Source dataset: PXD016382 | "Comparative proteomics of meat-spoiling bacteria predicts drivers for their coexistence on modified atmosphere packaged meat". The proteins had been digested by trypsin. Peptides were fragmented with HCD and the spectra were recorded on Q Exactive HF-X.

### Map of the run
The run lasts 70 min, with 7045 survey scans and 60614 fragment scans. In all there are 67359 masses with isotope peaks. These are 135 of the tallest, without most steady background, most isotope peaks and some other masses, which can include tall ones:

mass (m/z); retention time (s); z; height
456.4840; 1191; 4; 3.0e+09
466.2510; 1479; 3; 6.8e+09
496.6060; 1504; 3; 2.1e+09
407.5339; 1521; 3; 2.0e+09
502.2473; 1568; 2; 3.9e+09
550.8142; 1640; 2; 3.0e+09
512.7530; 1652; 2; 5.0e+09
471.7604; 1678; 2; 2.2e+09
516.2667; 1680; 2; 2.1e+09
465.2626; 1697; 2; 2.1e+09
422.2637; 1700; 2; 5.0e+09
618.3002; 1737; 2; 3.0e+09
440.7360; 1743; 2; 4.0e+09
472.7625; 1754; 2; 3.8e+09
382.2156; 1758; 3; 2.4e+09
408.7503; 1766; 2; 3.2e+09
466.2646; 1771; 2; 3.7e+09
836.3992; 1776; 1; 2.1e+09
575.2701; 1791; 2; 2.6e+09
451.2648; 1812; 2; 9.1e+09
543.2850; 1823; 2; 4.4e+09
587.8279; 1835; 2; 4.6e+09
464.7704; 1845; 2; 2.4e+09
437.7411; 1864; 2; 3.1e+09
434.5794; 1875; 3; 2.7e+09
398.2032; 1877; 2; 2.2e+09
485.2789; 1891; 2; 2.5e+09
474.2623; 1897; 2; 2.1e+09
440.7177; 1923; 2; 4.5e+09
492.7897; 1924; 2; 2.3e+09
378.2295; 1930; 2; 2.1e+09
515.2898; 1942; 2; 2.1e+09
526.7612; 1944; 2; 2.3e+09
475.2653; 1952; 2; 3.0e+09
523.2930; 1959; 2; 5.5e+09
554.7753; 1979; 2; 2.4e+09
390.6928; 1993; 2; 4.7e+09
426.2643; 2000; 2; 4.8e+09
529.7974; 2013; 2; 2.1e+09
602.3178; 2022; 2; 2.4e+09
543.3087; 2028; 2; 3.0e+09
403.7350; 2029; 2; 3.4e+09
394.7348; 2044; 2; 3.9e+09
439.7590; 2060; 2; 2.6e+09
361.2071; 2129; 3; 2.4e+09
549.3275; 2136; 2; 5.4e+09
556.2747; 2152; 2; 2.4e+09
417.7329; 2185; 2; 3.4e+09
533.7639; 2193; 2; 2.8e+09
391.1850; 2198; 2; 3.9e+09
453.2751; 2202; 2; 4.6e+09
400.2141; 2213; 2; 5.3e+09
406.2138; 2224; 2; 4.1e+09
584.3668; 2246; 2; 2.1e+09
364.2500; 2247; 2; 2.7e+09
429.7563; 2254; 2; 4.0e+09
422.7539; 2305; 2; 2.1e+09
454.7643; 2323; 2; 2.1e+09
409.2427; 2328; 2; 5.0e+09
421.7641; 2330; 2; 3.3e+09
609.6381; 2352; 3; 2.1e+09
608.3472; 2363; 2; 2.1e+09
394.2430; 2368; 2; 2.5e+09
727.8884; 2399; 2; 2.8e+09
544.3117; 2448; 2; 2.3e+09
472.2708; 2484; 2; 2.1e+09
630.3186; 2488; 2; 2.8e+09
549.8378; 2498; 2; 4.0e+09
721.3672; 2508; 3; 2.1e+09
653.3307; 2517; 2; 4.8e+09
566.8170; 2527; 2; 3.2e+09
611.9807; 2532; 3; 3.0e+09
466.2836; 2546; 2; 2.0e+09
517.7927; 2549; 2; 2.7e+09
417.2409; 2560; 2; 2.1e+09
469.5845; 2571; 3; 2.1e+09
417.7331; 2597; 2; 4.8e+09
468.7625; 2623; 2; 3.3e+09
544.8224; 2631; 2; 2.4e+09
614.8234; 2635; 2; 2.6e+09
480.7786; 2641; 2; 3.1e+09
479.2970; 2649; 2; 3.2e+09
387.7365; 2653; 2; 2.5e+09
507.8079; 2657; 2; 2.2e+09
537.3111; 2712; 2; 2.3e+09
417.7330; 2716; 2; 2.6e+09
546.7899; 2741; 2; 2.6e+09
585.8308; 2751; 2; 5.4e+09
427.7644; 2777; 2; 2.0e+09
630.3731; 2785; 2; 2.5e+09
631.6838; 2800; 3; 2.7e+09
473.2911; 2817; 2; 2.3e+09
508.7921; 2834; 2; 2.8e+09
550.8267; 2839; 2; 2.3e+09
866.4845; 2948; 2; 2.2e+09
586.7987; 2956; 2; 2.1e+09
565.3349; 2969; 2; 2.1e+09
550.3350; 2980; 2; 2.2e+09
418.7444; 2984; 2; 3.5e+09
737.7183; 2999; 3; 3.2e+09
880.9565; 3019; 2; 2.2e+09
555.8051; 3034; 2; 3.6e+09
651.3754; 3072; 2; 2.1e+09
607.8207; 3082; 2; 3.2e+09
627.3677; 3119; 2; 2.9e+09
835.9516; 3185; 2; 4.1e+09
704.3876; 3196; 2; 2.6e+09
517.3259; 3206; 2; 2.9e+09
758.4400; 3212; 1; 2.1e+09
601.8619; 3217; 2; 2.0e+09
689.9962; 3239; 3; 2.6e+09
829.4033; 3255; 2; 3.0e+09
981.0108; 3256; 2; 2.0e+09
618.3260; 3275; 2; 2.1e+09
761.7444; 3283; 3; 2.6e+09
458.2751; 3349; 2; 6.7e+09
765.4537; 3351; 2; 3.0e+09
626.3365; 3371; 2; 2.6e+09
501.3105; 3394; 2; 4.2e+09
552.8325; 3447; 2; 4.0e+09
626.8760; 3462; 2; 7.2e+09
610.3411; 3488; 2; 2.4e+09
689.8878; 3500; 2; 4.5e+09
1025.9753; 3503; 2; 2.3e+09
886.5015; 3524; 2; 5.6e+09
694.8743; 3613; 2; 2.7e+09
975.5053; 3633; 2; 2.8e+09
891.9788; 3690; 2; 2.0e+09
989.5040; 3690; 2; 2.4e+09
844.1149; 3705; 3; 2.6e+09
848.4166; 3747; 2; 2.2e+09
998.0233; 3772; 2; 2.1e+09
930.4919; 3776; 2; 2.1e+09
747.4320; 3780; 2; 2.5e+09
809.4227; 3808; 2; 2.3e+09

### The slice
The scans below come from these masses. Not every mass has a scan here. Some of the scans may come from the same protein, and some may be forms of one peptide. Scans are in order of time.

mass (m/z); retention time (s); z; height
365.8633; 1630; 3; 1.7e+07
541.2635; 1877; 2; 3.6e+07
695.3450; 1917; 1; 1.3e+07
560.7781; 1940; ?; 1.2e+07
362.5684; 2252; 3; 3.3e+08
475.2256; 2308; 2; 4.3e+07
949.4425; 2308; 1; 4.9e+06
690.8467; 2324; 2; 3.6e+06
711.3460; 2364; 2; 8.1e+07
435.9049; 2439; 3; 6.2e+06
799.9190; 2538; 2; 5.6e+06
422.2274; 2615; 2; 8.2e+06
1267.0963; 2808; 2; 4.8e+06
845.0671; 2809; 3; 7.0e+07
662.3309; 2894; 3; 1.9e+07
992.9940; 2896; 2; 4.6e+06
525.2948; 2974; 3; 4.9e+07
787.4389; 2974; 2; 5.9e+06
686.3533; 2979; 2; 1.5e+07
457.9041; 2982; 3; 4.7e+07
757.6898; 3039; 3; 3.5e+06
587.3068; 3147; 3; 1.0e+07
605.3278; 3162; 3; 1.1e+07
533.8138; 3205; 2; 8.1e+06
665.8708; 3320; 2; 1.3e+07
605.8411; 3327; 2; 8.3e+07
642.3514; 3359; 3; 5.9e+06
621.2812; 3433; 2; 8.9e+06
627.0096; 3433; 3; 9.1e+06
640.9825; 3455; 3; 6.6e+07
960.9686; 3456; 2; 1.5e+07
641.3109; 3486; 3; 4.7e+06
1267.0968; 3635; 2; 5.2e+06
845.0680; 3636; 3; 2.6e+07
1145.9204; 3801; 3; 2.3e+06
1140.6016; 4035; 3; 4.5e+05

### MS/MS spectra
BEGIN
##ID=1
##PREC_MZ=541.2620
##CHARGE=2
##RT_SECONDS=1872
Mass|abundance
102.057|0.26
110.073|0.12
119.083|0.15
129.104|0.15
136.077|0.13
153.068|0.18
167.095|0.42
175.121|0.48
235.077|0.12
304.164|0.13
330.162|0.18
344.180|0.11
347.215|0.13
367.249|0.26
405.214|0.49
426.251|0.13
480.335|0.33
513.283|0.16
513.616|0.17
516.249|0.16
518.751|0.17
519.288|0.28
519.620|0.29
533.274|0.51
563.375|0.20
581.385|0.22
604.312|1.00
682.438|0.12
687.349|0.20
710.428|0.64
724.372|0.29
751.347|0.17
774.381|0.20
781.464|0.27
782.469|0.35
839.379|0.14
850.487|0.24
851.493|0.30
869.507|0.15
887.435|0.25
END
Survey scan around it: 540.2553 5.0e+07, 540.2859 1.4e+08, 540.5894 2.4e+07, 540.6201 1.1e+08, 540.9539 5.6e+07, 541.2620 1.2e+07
Fragment annotation: nothing assigned
Best candidate: no reliable match

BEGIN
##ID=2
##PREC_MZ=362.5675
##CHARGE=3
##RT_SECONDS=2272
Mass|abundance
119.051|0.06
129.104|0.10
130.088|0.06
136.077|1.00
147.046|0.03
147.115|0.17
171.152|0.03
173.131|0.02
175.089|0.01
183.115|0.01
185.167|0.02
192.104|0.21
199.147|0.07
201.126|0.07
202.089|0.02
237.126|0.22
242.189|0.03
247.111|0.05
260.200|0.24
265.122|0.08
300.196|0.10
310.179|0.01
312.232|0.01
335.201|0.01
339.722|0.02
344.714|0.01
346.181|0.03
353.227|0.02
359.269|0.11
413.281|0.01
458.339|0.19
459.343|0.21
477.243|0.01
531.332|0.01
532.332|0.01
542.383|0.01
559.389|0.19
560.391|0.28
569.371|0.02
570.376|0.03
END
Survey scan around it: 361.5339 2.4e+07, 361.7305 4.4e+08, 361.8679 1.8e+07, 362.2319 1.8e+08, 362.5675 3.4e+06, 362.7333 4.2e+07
Fragment annotation: nothing assigned
Best candidate: unassigned

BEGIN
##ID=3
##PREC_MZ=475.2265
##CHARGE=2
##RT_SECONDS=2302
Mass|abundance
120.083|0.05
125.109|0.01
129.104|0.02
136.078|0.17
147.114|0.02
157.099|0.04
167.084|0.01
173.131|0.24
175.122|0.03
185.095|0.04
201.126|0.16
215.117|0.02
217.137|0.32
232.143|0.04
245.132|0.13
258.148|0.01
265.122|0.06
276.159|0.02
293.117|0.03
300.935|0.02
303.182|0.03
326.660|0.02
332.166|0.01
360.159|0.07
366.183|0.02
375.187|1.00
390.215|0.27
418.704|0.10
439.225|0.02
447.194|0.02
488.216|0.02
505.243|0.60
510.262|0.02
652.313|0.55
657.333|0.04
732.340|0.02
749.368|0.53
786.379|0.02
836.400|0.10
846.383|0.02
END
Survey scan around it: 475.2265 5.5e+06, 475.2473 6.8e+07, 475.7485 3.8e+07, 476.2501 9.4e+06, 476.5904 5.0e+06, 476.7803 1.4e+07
Fragment annotation:
120.08  immonium F
129.10  y1-18
136.08  immonium Y
147.11  y1
258.15  y2-18
265.12  a2
276.16  y2
293.12  b2
439.23  y3
510.26  y4
657.33  y5
786.38  y6
Best candidate: YEFAYEK (high, 90%)
From: UDP-N-acetylmuramate--L-alanine ligase (murC, A0ABM9V1Q2)
Likely interfering peptide: ISPFDSAGR [z=2] - y1 175.12, b2 201.13, y2 232.14, y3 303.18, y4 390.22, y5 505.24, y6 652.31, y7 749.37, y8 836.40

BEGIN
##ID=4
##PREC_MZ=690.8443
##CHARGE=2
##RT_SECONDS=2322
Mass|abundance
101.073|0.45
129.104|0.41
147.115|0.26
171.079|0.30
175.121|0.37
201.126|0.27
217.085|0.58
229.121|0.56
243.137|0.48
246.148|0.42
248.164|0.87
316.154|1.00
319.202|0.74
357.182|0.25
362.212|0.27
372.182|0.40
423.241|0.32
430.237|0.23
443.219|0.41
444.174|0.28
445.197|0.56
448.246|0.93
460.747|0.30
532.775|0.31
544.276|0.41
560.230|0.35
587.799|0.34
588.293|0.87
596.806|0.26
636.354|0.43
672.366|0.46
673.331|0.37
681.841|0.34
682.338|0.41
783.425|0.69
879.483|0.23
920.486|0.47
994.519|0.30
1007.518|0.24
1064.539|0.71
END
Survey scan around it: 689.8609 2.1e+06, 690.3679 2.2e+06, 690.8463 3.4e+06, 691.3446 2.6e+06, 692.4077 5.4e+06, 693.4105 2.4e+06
Fragment annotation:
101.07  immonium Q
171.08  b2-18
175.12  y1
423.24  y3
444.17  b5-17
460.75  y7^2
532.78  y9^2
587.80  y10-18^2
588.29  y10-17^2
596.81  y10^2
636.35  y5
681.84  prec-18^2
682.34  prec-17^2
783.43  y6
920.49  y7
1007.52  y8
1064.54  y9
Best candidate: STQGSHFNVTFR (very high, 99%)
From: UDP-N-acetylmuramate--L-alanine ligase (murC, A0ABM9V1Q2)

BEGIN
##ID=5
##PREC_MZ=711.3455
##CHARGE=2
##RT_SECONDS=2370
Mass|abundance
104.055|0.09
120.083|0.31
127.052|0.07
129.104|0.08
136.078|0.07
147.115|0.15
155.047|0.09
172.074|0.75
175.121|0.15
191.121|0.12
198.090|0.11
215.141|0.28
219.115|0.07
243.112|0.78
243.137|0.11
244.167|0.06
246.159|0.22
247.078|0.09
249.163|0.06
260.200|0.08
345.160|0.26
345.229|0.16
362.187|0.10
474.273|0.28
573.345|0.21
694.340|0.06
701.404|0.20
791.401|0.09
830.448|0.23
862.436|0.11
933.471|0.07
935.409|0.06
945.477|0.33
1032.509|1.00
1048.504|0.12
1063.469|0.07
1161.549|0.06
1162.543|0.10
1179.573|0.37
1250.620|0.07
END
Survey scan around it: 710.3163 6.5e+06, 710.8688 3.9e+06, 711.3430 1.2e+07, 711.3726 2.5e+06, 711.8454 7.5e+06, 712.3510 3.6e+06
Fragment annotation:
120.08  immonium F
155.05  b2-17
172.07  b2
175.12  y1
191.12  AF-28 internal
219.12  AF internal
243.11  b3
246.16  y2
345.23  y3
474.27  y4
573.35  y5
701.40  y6
830.45  y7
945.48  y8
1032.51  y9
1162.54  y10-17
1179.57  y10
1250.62  y11
Best candidate: GNAFSDEQVEVAR (very high, 99%)
From: UDP-N-acetylmuramate--L-alanine ligase (murC, A0ABM9V1Q2)
Likely interfering peptide: EIMDAANDTGASVK [z=2] - y1 147.12, b2 243.14, y8 791.40, y9 862.44, y10 933.47, y11 1048.50

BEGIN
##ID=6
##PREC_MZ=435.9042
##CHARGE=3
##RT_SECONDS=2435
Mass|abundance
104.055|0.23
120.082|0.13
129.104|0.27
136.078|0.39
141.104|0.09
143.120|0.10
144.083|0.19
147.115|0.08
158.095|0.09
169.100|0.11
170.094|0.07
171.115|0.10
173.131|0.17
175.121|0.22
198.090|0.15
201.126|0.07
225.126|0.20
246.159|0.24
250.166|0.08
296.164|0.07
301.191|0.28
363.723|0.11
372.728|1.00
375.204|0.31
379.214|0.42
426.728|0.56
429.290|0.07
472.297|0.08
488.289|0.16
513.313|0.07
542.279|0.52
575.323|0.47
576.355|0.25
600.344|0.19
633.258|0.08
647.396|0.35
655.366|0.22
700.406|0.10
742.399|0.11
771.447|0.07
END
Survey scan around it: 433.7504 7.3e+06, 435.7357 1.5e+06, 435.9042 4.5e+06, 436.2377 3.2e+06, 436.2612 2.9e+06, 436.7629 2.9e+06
Fragment annotation:
104.06  immonium M
141.10  b3-18^2
158.10  y1-17
175.12  y1
246.16  y2
375.20  y3
488.29  y4
513.31  b5
575.32  y5
600.34  b6
Best candidate: KLGVDSMSLEAR (very high, 99%)
From: Ribosomal protein S18-alanine N-acetyltransferase (rimI, A0A9Q3XTI1)
Likely interfering peptide: QSIYGFR [z=2] - y3 379.21, y4 542.28, y5 655.37, y6 742.40

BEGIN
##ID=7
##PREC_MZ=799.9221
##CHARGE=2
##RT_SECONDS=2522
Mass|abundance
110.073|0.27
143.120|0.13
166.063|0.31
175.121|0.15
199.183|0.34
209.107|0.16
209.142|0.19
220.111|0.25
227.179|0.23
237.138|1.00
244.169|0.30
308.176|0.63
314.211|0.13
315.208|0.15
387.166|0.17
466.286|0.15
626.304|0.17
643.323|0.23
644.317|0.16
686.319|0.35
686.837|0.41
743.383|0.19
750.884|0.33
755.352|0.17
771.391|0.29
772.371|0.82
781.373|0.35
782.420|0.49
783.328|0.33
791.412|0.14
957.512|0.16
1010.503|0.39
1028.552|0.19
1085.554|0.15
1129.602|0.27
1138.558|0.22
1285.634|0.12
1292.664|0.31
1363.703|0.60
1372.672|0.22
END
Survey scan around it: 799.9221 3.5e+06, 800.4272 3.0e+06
Fragment annotation:
175.12  y1
199.18  a2
227.18  b2
314.21  b3
466.29  y3
643.32  y10^2
686.84  y11^2
743.38  y12^2
791.41  prec-17^2
1010.50  y8
1138.56  y9
1285.63  y10
1372.67  y11
Best candidate: ILSFQSENVDKYR (very high, 99%)
From: UDP-N-acetylmuramate--L-alanine ligase (murC, A0ABM9V1Q2)

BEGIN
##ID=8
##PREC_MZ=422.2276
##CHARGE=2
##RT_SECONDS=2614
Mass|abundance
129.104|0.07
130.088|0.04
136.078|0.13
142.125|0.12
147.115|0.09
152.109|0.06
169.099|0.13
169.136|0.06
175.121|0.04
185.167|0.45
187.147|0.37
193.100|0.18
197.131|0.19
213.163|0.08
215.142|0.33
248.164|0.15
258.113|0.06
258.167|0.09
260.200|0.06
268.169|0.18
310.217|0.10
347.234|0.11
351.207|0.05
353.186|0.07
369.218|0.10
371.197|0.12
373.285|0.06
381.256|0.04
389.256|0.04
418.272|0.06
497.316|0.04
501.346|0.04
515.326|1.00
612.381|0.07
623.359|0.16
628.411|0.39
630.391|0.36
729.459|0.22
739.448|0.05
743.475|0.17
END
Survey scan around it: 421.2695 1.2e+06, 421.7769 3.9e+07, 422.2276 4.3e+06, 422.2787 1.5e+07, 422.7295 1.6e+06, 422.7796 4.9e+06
Fragment annotation:
136.08  immonium Y
175.12  y1
193.10  a2
389.26  y3
623.36  y5
Best candidate: GYSFTLR (high, 85%)
From: Ribosomal protein S18-alanine N-acetyltransferase (rimI, A0A9Q3XTI1)

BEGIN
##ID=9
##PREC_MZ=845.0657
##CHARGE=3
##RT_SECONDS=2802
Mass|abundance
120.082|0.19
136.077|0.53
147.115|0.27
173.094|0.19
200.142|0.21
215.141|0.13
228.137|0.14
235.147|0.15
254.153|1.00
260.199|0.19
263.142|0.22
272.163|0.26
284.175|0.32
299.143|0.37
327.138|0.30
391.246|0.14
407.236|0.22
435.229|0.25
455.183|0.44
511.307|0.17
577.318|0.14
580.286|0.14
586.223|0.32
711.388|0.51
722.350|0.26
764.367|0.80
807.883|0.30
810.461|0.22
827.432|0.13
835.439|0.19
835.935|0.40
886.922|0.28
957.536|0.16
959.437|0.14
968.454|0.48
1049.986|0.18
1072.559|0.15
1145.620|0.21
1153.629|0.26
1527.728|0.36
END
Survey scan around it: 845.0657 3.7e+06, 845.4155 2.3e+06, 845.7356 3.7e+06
Fragment annotation:
120.08  immonium F
136.08  immonium Y
147.12  y1
173.09  b2
200.14  NI-28 internal
228.14  NI internal
235.15  VY-28 internal
254.15  b3-18
263.14  VY internal
272.16  b3
284.18  y2
299.14  YY-28 internal
327.14  YY internal
407.24  a4
435.23  b4
511.31  y4
580.29  b5-18
711.39  y6
764.37  y13^2
807.88  y14^2
810.46  y7
886.92  y16^2
957.54  y8
968.45  y17^2
1049.99  y18^2
1072.56  y9
1527.73  y13
Best candidate: ATVYYYGTSPENDDFVAENIHK (very high, 99%)
From: UDP-N-acetylmuramate--L-alanine ligase (murC, A0ABM9V1Q2)

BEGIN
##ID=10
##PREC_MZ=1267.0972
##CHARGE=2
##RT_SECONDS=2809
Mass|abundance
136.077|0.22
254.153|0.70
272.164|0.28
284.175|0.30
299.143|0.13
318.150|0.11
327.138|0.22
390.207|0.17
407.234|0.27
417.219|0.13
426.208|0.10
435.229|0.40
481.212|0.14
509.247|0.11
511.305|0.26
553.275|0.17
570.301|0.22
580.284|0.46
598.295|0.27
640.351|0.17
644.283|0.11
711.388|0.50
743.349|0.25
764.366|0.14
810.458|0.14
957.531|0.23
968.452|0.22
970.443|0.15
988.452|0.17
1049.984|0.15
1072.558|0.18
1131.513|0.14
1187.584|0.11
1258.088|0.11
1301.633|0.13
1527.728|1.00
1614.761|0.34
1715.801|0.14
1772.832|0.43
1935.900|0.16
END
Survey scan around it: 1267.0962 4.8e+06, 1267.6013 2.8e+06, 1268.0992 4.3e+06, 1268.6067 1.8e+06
Same neutral mass as scan 9, in a different charge state and at about the same time. Shared peaks include that scan's y6, y7, y8, y9, y13, y13^2, y17^2 and y18^2.
Fragment annotation:
136.08  immonium Y
254.15  b3-18
272.16  b3
284.18  y2
299.14  YY-28 internal
327.14  YY internal
407.23  a4
417.22  b4-18
426.21  VYY internal
435.23  b4
511.31  y4
570.30  a5
580.28  b5-18
598.30  b5
640.35  y5
711.39  y6
743.35  b6-18
764.37  y13^2
810.46  y7
957.53  y8
968.45  y17^2
988.45  b9-18
1049.98  y18^2
1072.56  y9
1131.51  y19^2
1187.58  y10
1258.09  prec-18^2
1301.63  y11
1527.73  y13
1614.76  y14
1715.80  y15
1772.83  y16
1935.90  y17
Best candidate: ATVYYYGTSPENDDFVAENIHK (very high, 99%)
From: UDP-N-acetylmuramate--L-alanine ligase (murC, A0ABM9V1Q2)

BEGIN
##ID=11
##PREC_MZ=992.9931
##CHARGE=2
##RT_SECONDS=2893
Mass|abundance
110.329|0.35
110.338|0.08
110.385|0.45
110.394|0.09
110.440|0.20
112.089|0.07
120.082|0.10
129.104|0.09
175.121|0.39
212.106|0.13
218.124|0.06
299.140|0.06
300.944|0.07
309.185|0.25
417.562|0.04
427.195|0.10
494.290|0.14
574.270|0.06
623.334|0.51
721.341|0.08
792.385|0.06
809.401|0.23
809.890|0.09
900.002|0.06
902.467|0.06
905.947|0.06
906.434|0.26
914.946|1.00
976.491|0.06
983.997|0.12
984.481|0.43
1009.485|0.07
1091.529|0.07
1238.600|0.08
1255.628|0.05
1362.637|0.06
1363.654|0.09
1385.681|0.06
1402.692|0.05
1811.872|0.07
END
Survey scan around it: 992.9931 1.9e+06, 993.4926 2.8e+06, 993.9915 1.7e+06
Fragment annotation:
112.09  immonium R-17
120.08  immonium F
129.10  a2
175.12  y1
212.11  PN internal
299.14  PNS internal
494.29  y3
574.27  PNSQF internal
623.33  y4
721.34  y5-17
809.40  y6
906.43  y15-17^2
914.95  y15^2
984.48  prec-17^2
1009.49  y8
1091.53  y9-17
1238.60  y10-17
1255.63  y10
1402.69  y11
1811.87  y15-17
Best candidate: GVPNSQFFVAEADEYRR (very high, 99%)
From: UDP-N-acetylmuramate--L-alanine ligase (murC, A0ABM9V1Q2)

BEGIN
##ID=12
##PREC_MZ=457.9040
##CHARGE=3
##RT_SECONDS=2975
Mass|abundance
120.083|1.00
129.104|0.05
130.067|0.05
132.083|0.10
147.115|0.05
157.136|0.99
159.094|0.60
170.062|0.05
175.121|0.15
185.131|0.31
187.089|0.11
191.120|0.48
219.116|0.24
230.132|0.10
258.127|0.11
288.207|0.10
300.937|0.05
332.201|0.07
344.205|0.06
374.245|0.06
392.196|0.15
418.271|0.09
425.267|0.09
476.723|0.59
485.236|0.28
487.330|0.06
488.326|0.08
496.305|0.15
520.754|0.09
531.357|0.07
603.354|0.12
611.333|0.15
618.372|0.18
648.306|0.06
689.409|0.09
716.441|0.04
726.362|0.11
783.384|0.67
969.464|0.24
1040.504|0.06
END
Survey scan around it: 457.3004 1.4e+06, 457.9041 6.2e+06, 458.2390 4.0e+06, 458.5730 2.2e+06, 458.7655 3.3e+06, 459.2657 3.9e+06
Fragment annotation:
120.08  immonium F
157.14  a2
159.09  immonium W
175.12  y1
185.13  b2
191.12  FA-28 internal
219.12  FA internal
230.13  AW-28 internal
258.13  AW internal
288.21  y2
332.20  b3
392.20  y7^2
425.27  y3
476.72  y8-17^2
485.24  y8^2
496.31  y4
520.75  y9^2
611.33  y5
726.36  y6
783.38  y7
969.46  y8
1040.50  y9
Best candidate: AIFAWGDDAHLR (very high, 99%)
From: UDP-N-acetylmuramate--L-alanine ligase (murC, A0ABM9V1Q2)

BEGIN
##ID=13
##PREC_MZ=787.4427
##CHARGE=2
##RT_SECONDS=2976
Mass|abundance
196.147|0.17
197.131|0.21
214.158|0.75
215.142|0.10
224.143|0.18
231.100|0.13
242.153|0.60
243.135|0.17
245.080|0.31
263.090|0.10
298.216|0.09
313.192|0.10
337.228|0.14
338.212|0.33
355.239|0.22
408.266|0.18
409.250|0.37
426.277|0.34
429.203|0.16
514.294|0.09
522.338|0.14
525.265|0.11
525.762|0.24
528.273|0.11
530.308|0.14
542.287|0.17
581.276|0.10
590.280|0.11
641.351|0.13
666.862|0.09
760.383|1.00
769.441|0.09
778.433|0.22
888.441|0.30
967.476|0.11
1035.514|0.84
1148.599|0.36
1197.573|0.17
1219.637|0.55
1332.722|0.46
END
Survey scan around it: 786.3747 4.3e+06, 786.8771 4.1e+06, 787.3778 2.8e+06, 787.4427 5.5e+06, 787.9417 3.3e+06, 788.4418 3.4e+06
Fragment annotation:
214.16  a2
224.14  b2-18
242.15  b2
298.22  IIA internal
337.23  b3-18
338.21  b3-17
355.24  b3
408.27  b4-18
409.25  b4-17
426.28  b4
522.34  b5-17
666.86  y11^2
760.38  y6
778.43  prec-18^2
888.44  y7
1035.51  y8
1148.60  y9
1219.64  y10
1332.72  y11
Best candidate: QIIAIFQPHTYSR (high, 90%)
From: UDP-N-acetylmuramate--L-alanine ligase (murC, A0ABM9V1Q2)

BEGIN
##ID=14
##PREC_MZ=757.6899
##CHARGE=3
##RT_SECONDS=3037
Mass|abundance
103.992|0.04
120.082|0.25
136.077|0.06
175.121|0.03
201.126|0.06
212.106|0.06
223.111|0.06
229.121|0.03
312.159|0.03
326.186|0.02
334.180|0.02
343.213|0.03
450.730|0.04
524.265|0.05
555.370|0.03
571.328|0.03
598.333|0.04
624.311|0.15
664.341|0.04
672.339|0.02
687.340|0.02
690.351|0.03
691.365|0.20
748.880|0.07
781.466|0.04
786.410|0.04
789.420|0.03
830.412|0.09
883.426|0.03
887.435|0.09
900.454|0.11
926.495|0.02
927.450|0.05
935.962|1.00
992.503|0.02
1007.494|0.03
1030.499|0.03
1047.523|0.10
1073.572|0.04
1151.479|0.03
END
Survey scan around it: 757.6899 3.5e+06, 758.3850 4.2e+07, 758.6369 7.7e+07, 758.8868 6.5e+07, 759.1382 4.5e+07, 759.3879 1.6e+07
Fragment annotation:
136.08  immonium Y
223.11  a2
672.34  y6-18
690.35  y6
789.42  y7
1007.49  y9
1151.48  b10
Best candidate: SYYIGDHEDAISMVNNLDSK (low, 60%)
From: Ribosomal protein S18-alanine N-acetyltransferase (rimI, A0A9Q3XTI1), if the peptide is right

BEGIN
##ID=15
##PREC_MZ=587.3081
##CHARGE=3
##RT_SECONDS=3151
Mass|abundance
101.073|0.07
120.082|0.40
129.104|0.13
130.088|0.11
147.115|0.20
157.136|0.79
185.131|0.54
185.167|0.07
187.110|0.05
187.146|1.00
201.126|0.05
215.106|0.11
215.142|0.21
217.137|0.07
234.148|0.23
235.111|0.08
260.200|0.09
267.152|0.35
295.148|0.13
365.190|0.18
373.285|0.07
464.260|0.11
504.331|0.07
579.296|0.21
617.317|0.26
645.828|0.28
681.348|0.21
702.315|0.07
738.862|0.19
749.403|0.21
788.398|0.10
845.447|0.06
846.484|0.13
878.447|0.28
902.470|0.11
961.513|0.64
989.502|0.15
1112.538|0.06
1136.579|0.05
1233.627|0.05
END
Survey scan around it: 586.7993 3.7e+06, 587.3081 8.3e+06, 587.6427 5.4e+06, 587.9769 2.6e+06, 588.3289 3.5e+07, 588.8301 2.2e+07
Fragment annotation:
120.08  immonium F
129.10  y1-18
130.09  y1-17
147.12  y1
157.14  a2
185.13  b2
187.11  VD-28 internal
215.11  VD internal
234.15  y2
235.11  FS internal
365.19  y3
464.26  y4
617.32  y11^2
645.83  y12^2
681.35  y13^2
738.86  y14^2
788.40  y15^2
845.45  y7
902.47  y8
989.50  y9
1136.58  y10
1233.63  y11
Best candidate: ALVDAGPFSGHMIVMSK (very high, 99%)
From: MFS transporter (C122C_1174, A0A9Q3SYR8)

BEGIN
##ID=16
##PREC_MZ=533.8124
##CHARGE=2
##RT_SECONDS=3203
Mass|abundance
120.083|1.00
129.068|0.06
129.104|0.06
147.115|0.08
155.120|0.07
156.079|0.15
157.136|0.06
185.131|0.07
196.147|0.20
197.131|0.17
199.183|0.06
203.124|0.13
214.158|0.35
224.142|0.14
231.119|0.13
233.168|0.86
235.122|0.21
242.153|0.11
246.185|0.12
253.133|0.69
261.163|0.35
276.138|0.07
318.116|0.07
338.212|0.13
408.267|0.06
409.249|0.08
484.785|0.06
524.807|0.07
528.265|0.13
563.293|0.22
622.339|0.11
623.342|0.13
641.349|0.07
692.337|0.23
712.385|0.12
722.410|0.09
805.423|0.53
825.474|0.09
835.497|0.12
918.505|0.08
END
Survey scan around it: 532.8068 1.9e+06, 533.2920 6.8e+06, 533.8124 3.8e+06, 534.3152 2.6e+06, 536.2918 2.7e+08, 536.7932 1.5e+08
Relative to scan 13, this peptide measures about 507.26 Da lighter. The peaks in common include that scan's b2. Shifted by that mass: that scan's y8 to 528.27 (y4 here), y9 to 641.35 (y5 here), y10 to 712.39 (y6 here), y11 to 825.47 (y7 here).
Fragment annotation:
120.08  immonium F
156.08  y1
157.14  IA-28 internal
185.13  IA internal
214.16  a2
224.14  b2-18
233.17  IF-28 internal
235.12  y2-18
242.15  b2
253.13  y2
261.16  IF internal
276.14  FQ internal
338.21  b3-17
408.27  b4-18
409.25  b4-17
524.81  prec-18^2
528.27  y4
641.35  y5
712.39  y6
825.47  y7
Best candidate: QIIAIFQPH (very high, 99%)
From: UDP-N-acetylmuramate--L-alanine ligase (murC, A0ABM9V1Q2)

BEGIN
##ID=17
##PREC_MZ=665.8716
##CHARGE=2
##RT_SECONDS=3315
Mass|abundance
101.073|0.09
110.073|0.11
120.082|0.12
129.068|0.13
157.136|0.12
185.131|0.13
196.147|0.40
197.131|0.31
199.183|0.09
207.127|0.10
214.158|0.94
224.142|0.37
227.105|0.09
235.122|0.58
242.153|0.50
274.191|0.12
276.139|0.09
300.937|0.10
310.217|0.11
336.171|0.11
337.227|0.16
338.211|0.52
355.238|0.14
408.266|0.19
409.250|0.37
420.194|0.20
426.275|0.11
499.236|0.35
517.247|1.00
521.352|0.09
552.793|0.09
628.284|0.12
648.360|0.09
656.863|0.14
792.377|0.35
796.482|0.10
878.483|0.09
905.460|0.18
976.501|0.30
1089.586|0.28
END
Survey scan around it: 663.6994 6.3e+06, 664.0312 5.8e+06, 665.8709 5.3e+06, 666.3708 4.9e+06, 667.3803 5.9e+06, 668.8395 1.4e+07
Compared with scan 13, the neutral mass is about 243.14 Da lighter. Recurring here: scan 13's b2, b3 and b4. Moved by the same mass: scan 13's y6 to 517.25 (y4 here), y8 to 792.38 (y6 here), y9 to 905.46 (y7 here), y10 to 976.50 (y8 here), y11 to 1089.59 (y9 here).
Fragment annotation:
101.07  a1
110.07  immonium H
120.08  immonium F
157.14  IA-28 internal
185.13  IA internal
207.13  PH-28 internal
214.16  a2
224.14  b2-18
235.12  PH internal
242.15  b2
276.14  FQ internal
336.17  PHT internal
337.23  b3-18
338.21  b3-17
355.24  b3
408.27  b4-18
409.25  b4-17
420.19  y3
426.28  b4
499.24  y4-18
517.25  y4
521.35  b5-18
628.28  y5-17
656.86  prec-18^2
792.38  y6
796.48  b7-18
905.46  y7
976.50  y8
1089.59  y9
Best candidate: QIIAIFQPHTY (very high, 99%)
From: UDP-N-acetylmuramate--L-alanine ligase (murC, A0ABM9V1Q2)

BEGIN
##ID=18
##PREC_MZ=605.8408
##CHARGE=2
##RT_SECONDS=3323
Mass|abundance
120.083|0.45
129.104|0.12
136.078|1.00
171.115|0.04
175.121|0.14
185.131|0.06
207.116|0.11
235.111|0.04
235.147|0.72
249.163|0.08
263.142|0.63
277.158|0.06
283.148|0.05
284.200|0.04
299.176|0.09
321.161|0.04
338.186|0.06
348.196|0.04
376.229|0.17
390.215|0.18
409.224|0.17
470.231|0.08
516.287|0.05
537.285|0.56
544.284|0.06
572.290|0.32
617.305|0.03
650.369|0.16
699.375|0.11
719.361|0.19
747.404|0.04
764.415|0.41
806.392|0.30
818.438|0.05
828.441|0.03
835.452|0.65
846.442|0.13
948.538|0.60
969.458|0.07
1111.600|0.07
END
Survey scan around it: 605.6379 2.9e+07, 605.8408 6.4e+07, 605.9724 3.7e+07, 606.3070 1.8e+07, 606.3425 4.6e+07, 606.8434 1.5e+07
Fragment annotation:
120.08  immonium F
136.08  immonium Y
175.12  y1
185.13  LA internal
235.15  a2
249.16  YL-28 internal
263.14  b2
277.16  YL internal
299.18  LAN internal
348.20  YLA internal
376.23  b3
390.22  y4
409.22  y8-18^2
537.29  y5
544.28  b5-17
650.37  y6
764.42  y7
835.45  y8
948.54  y9
1111.60  y10
Best candidate: VYLANIFGSAR (very high, 99%)
From: UDP-N-acetylmuramate--L-alanine ligase (murC, A0ABM9V1Q2)
Likely interfering peptide: KTPSLGDFYSFYAYR [z=3] - y2 338.19, y4 572.29, b7 699.38, y5 719.36, y6 806.39, b8 846.44, y7 969.46

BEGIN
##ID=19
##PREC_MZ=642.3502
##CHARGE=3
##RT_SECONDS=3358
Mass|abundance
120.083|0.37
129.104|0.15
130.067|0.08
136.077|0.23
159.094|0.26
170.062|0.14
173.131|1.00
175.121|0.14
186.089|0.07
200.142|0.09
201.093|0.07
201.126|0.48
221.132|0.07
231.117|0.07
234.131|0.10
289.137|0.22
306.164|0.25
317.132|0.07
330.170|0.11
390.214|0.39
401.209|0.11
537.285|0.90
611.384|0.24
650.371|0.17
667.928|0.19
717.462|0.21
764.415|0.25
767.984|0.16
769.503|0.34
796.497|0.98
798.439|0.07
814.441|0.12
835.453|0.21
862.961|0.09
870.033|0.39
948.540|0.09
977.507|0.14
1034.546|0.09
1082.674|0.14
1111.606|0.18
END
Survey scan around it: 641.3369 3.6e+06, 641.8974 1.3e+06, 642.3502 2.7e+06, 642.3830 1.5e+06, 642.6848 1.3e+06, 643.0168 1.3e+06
Relative to scan 18, this peptide measures about 714.36 Da heavier. Recurring here: that scan's y1, y4, y5, y6, y7, y8, y9 and y10. Shifted by that mass: scan 18's b2 to 977.51 (b9 here).
Fragment annotation:
120.08  immonium F
136.08  immonium Y
173.13  a2
175.12  y1
186.09  AN internal
201.13  b2
330.17  b3
390.21  y4
401.21  b4
537.29  y5
650.37  y6
764.42  y7
798.44  y15^2
814.44  b8
835.45  y8
862.96  y16^2
948.54  y9
977.51  b9
1111.61  y10
Best candidate: SLEAADKVYLANIFGSAR (very high, 99%)
From: UDP-N-acetylmuramate--L-alanine ligase (murC, A0ABM9V1Q2)

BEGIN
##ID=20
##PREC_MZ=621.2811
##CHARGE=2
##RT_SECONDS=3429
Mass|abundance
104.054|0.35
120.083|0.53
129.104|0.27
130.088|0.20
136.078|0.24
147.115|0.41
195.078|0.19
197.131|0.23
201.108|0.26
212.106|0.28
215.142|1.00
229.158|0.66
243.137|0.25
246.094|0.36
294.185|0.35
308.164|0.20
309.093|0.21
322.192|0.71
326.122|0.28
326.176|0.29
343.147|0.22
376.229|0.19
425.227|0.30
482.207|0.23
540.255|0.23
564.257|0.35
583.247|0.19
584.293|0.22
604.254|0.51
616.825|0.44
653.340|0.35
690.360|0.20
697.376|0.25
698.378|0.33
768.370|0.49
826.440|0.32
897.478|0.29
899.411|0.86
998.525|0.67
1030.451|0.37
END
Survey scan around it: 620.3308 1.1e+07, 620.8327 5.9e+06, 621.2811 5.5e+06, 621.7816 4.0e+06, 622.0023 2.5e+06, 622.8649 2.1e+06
Fragment annotation:
104.05  immonium M
120.08  immonium F
129.10  y1-18
130.09  y1-17
147.12  y1
195.08  b2-17
212.11  b2
294.19  y2
326.12  b3-17
343.15  b3
425.23  y3
540.26  y4
564.26  y9^2
653.34  y5
768.37  y6
899.41  y7
1030.45  y8
Best candidate: NPMMDLS[+27.9949]MFK (high, 90%)
From: MFS transporter (C122C_1174, A0A9Q3SYR8)

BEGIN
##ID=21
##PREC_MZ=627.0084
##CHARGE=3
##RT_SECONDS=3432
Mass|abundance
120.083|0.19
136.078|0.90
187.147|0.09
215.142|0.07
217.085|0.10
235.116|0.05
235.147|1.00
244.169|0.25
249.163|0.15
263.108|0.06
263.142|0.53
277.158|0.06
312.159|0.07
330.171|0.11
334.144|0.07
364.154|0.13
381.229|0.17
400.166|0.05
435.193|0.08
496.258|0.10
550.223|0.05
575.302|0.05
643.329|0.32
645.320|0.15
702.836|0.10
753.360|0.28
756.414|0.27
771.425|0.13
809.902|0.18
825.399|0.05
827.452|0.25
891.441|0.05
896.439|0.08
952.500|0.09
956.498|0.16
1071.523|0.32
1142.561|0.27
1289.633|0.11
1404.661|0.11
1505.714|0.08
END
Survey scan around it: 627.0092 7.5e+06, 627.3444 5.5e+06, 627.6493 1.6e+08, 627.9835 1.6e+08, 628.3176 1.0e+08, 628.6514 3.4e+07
Fragment annotation:
496.26  b9-18^2
575.30  y4
771.43  y6
825.40  b7
896.44  b8
Best candidate: DMHITNIAIVPVWQNK (high, 90%)
From: Ribosomal protein S18-alanine N-acetyltransferase (rimI, A0A9Q3XTI1)

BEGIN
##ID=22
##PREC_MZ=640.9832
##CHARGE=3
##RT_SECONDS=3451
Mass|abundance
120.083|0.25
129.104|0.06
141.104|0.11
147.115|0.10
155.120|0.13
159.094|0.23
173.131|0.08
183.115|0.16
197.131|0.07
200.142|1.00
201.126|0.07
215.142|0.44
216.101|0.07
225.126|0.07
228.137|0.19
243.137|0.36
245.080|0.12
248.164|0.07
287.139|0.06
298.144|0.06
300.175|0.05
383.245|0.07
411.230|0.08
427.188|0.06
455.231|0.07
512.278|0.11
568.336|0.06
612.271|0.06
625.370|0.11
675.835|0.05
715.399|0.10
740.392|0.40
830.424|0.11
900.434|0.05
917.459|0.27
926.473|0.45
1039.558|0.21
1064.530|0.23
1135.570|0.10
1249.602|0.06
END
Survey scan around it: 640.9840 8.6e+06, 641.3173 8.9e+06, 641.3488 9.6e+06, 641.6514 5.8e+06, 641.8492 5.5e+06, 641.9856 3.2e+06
Fragment annotation:
120.08  immonium F
129.10  y1-18
147.12  y1
173.13  VT-28 internal
183.12  VT-18 internal
200.14  a2
201.13  VT internal
216.10  TN internal
228.14  b2
245.08  ED internal
287.14  TNA internal
383.25  y3
675.84  y12^2
715.40  y6
830.42  y7
900.43  y8-17
917.46  y8
1064.53  y9
1135.57  y10
1249.60  y11
Best candidate: NIEDVTNAFSDFANHVK (very high, 99%)
From: UDP-N-acetylmuramate--L-alanine ligase (murC, A0ABM9V1Q2)
Likely interfering peptide: ELLWDLTYTK [z=2] - b2 243.14, y2 248.16, y3 411.23, y4 512.28, y6 740.39, y7 926.47, y8 1039.56

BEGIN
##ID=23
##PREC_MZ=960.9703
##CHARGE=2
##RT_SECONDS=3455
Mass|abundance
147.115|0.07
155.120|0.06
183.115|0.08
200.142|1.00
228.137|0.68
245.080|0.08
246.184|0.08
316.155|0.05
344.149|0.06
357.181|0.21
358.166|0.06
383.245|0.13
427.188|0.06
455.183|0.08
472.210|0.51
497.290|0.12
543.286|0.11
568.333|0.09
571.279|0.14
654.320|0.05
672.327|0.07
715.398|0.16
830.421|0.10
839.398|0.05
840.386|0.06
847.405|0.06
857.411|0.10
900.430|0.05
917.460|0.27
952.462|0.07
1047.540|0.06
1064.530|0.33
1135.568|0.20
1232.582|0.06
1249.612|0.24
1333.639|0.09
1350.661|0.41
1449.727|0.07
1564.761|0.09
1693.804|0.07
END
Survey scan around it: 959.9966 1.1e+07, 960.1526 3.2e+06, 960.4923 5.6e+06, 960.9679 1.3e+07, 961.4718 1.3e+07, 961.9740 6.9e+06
The same neutral mass as scan 22, in a different charge state and at about the same time. Recurring here: that scan's y1, y3, y6, y7, y8, y9, y10 and y11.
Fragment annotation:
147.12  y1
200.14  a2
228.14  b2
245.08  ED internal
246.18  y2
316.16  DVT internal
344.15  EDV internal
357.18  b3
358.17  IED internal
383.25  y3
455.18  b4-17
472.21  b4
497.29  y4
543.29  a5
568.33  y5
571.28  b5
654.32  b6-18
672.33  b6
715.40  y6
830.42  y7
839.40  b8-18
840.39  b8-17
847.41  y15^2
857.41  b8
900.43  y8-17
917.46  y8
952.46  prec-17^2
1064.53  y9
1135.57  y10
1232.58  y11-17
1249.61  y11
1333.64  y12-17
1350.66  y12
1449.73  y13
1564.76  y14
1693.80  y15
Best candidate: NIEDVTNAFSDFANHVK (very high, 99%)
From: UDP-N-acetylmuramate--L-alanine ligase (murC, A0ABM9V1Q2)

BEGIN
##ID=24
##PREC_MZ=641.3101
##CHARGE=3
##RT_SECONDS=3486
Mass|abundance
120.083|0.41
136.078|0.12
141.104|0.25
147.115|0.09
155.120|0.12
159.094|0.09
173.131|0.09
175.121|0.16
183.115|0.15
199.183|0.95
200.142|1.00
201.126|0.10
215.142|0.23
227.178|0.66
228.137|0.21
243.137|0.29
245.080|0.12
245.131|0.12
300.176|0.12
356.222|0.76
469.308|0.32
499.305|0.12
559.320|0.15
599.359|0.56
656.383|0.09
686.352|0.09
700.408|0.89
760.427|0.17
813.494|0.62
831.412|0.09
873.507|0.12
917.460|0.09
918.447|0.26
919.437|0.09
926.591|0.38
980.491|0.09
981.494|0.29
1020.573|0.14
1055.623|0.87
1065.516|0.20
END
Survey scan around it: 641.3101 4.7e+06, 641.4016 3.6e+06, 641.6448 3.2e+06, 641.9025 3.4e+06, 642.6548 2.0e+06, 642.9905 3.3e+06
Against scan 22, the neutral mass is about 0.98 Da heavier. Shared peaks include scan 22's b2 and y1. Moved by the same mass: that scan's y7 to 831.41, y8 to 918.45, y9 to 1065.52.
Fragment annotation:
120.08  immonium F
147.12  y1
200.14  a2
228.14  b2
831.41  y7
918.45  y8
1065.52  y9
Best candidate: NIEDVTNAFSDFAN[+0.9840]HVK (moderate, 75%)
From: UDP-N-acetylmuramate--L-alanine ligase (murC, A0ABM9V1Q2), if the peptide is right

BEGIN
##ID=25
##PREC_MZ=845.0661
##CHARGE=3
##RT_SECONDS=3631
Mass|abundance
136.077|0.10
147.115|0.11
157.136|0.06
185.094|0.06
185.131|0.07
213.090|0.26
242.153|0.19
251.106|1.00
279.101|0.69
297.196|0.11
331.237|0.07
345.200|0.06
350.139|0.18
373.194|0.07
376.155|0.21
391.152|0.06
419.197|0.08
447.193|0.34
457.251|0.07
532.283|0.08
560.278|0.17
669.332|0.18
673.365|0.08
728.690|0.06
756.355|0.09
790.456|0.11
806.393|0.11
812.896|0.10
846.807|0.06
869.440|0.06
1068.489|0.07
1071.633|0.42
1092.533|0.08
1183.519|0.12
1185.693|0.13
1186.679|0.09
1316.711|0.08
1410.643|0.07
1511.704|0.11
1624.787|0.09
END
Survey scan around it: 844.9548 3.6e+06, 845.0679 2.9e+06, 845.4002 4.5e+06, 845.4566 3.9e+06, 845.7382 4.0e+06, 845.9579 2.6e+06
Fragment annotation:
136.08  immonium Y
147.12  y1
185.09  PD-28 internal
213.09  PD internal
251.11  a2
279.10  b2
350.14  b3
376.16  PDY internal
419.20  a4
447.19  b4
457.25  y3
560.28  PDYAI internal
669.33  y5
673.37  PDYAIL internal
728.69  y18^3
756.36  y12^2
806.39  y6
812.90  y13^2
869.44  y14^2
1068.49  y8
1092.53  y18^2
1183.52  y9
1410.64  y11
1511.70  y12
1624.79  y13
Best candidate: DYAPDYAILTNIDFDHPDYFK (very high, 99%)
From: UDP-N-acetylmuramate--L-alanine ligase (murC, A0ABM9V1Q2)
Likely interfering peptide: IAGMMNPALSSWVALK [z=2] - b2 185.13, b3 242.15, y3 331.24, b4 373.19, y7 790.46, y10 1071.63, y12 1316.71

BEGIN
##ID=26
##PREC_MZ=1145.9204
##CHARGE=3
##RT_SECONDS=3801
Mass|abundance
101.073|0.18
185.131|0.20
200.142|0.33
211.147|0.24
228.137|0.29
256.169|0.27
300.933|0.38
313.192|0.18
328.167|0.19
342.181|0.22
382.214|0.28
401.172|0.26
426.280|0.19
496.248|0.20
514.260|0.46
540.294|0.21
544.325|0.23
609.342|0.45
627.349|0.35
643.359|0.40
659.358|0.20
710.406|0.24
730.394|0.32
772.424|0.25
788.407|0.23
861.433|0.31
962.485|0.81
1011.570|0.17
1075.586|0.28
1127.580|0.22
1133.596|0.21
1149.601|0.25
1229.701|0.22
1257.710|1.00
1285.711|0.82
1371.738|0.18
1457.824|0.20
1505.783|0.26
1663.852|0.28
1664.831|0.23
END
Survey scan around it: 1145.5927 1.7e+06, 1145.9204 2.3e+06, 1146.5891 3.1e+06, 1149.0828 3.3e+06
Fragment annotation:
101.07  immonium Q
185.13  b2
256.17  b3
426.28  b5
540.29  y6
710.41  y8
1011.57  y11
1371.74  y14
Best candidate: ALALGVTM[+15.9949]M[+15.9949]TYPDAVQEQIMQTTSIAVAGAHGK (low, 40%) or ALALGVTM[+15.9949]MTYPDAVQEQIM[+15.9949]QTTSIAVAGAHGK (very low, 10%) or ALALGVTMM[+15.9949]TYPDAVQEQIM[+15.9949]QTTSIAVAGAHGK (very low, 10%)
Positional isomers that this scan does not fully resolve.
From: a variant or close relative of UDP-N-acetylmuramate--L-alanine ligase (murC, A0ABM9V1Q2), if the peptide is right
Likely interfering peptide: EAAEILSANGAIDQAAADTFIAK [z=2] - b4 401.17, b5 514.26, y15 1505.78, y17 1663.85

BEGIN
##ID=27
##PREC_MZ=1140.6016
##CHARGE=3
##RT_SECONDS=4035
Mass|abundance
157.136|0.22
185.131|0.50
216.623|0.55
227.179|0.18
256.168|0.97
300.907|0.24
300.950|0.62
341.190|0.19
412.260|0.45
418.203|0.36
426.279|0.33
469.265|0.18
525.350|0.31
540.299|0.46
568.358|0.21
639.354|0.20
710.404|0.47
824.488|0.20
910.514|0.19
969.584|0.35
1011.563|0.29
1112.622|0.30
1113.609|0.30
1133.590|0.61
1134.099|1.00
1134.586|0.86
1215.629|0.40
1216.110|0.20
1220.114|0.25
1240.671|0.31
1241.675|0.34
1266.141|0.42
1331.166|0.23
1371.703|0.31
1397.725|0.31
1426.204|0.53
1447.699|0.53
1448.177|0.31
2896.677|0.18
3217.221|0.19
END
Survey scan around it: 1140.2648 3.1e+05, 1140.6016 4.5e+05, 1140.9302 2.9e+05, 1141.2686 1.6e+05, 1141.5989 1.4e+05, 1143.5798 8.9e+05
Fragment annotation:
157.14  a2
185.13  b2
256.17  b3
341.19  y3
426.28  b5
469.27  y5
525.35  b6
540.30  y6
639.35  y7
710.40  y8
910.51  y10
1011.56  y11
1112.62  y12
1133.59  y22^2
1134.10  y22^2 isotope
1134.59  b11-18
1240.67  y13
1241.68  y13 isotope
1331.17  y25^2
1371.70  y14
Best candidate: ALALGVTMMTYPEAVQEQIMQTTSIAVAGAHGK with an M+2 precursor (very low, 35%) or ALALGVTMMTYPEAVQEQ[+0.9840]IMQTTSIAVAGAHGK with an M+1 precursor (very low, 25%) or ALALGVTMMTYPEAVQ[+0.9840]EQIMQTTSIAVAGAHGK with an M+1 precursor (very low, 25%)
Deamidation and a 13C precursor both add about 1 Da.
From: UDP-N-acetylmuramate--L-alanine ligase (murC, A0ABM9V1Q2)

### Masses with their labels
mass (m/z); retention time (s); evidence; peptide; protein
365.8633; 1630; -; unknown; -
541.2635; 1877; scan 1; unknown; -
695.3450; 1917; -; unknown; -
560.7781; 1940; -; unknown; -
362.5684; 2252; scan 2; unknown; -
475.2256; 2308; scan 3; YEFAYEK; murC
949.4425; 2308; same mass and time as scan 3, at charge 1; YEFAYEK; murC
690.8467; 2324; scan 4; STQGSHFNVTFR; murC
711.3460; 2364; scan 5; GNAFSDEQVEVAR; murC
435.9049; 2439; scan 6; KLGVDSMSLEAR; rimI
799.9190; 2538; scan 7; ILSFQSENVDKYR; murC
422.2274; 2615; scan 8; GYSFTLR; rimI
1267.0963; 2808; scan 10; ATVYYYGTSPENDDFVAENIHK; murC
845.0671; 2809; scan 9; ATVYYYGTSPENDDFVAENIHK; murC
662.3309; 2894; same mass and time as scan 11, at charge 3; GVPNSQFFVAEADEYRR; murC
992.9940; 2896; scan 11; GVPNSQFFVAEADEYRR; murC
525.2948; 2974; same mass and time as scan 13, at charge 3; QIIAIFQPHTYSR; murC
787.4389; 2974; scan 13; QIIAIFQPHTYSR; murC
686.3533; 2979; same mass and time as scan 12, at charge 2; AIFAWGDDAHLR; murC
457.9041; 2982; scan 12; AIFAWGDDAHLR; murC
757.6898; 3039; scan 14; SYYIGDHEDAISMVNNLDSK (uncertain); rimI, if the peptide is right
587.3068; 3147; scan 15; ALVDAGPFSGHMIVMSK; MFS transporter (A0A9Q3SYR8)
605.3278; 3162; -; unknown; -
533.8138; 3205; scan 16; QIIAIFQPH; murC
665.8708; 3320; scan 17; QIIAIFQPHTY; murC
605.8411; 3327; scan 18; VYLANIFGSAR; murC
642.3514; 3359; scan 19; SLEAADKVYLANIFGSAR; murC
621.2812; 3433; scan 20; NPMMDLS[+27.9949]MFK; MFS transporter (A0A9Q3SYR8)
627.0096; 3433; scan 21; DMHITNIAIVPVWQNK; rimI
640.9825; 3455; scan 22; NIEDVTNAFSDFANHVK; murC
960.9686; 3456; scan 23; NIEDVTNAFSDFANHVK; murC
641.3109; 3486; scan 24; NIEDVTNAFSDFAN[+0.9840]HVK (uncertain); murC, if the peptide is right
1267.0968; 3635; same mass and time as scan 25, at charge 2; DYAPDYAILTNIDFDHPDYFK; murC
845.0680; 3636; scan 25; DYAPDYAILTNIDFDHPDYFK; murC
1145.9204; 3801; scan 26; ALALGVTM[+15.9949]M[+15.9949]TYPDAVQEQIMQTTSIAVAGAHGK (only a guess); a variant or close relative of murC, if the peptide is right
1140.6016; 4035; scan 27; ALALGVTMMTYPEAVQEQIMQTTSIAVAGAHGK with an M+2 precursor (uncertain); murC

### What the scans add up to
- Scans 3, 4, 5, 7, 9, 10, 11, 12, 13, 16, 17, 18, 19, 22, 23, 25 and 27: 15 peptides of UDP-N-acetylmuramate--L-alanine ligase (murC, A0ABM9V1Q2). These scans cover residues 51-63, 70-115, 143-159, 163-200, 202-213, 219-252, 339-351, 362-379 and 428-434 of its 444 residues. Scans 24 and 26 may belong here too.
- Scans 6, 8 and 21: 3 peptides of Ribosomal protein S18-alanine N-acetyltransferase (rimI, A0A9Q3XTI1). These scans cover residues 27-33, 97-112 and 128-139 of its 185 residues. Scan 14 may belong here too.
- Scans 15 and 20: 2 peptides of MFS transporter (C122C_1174, A0A9Q3SYR8). These scans cover residues 260-269 and 453-469 of its 523 residues.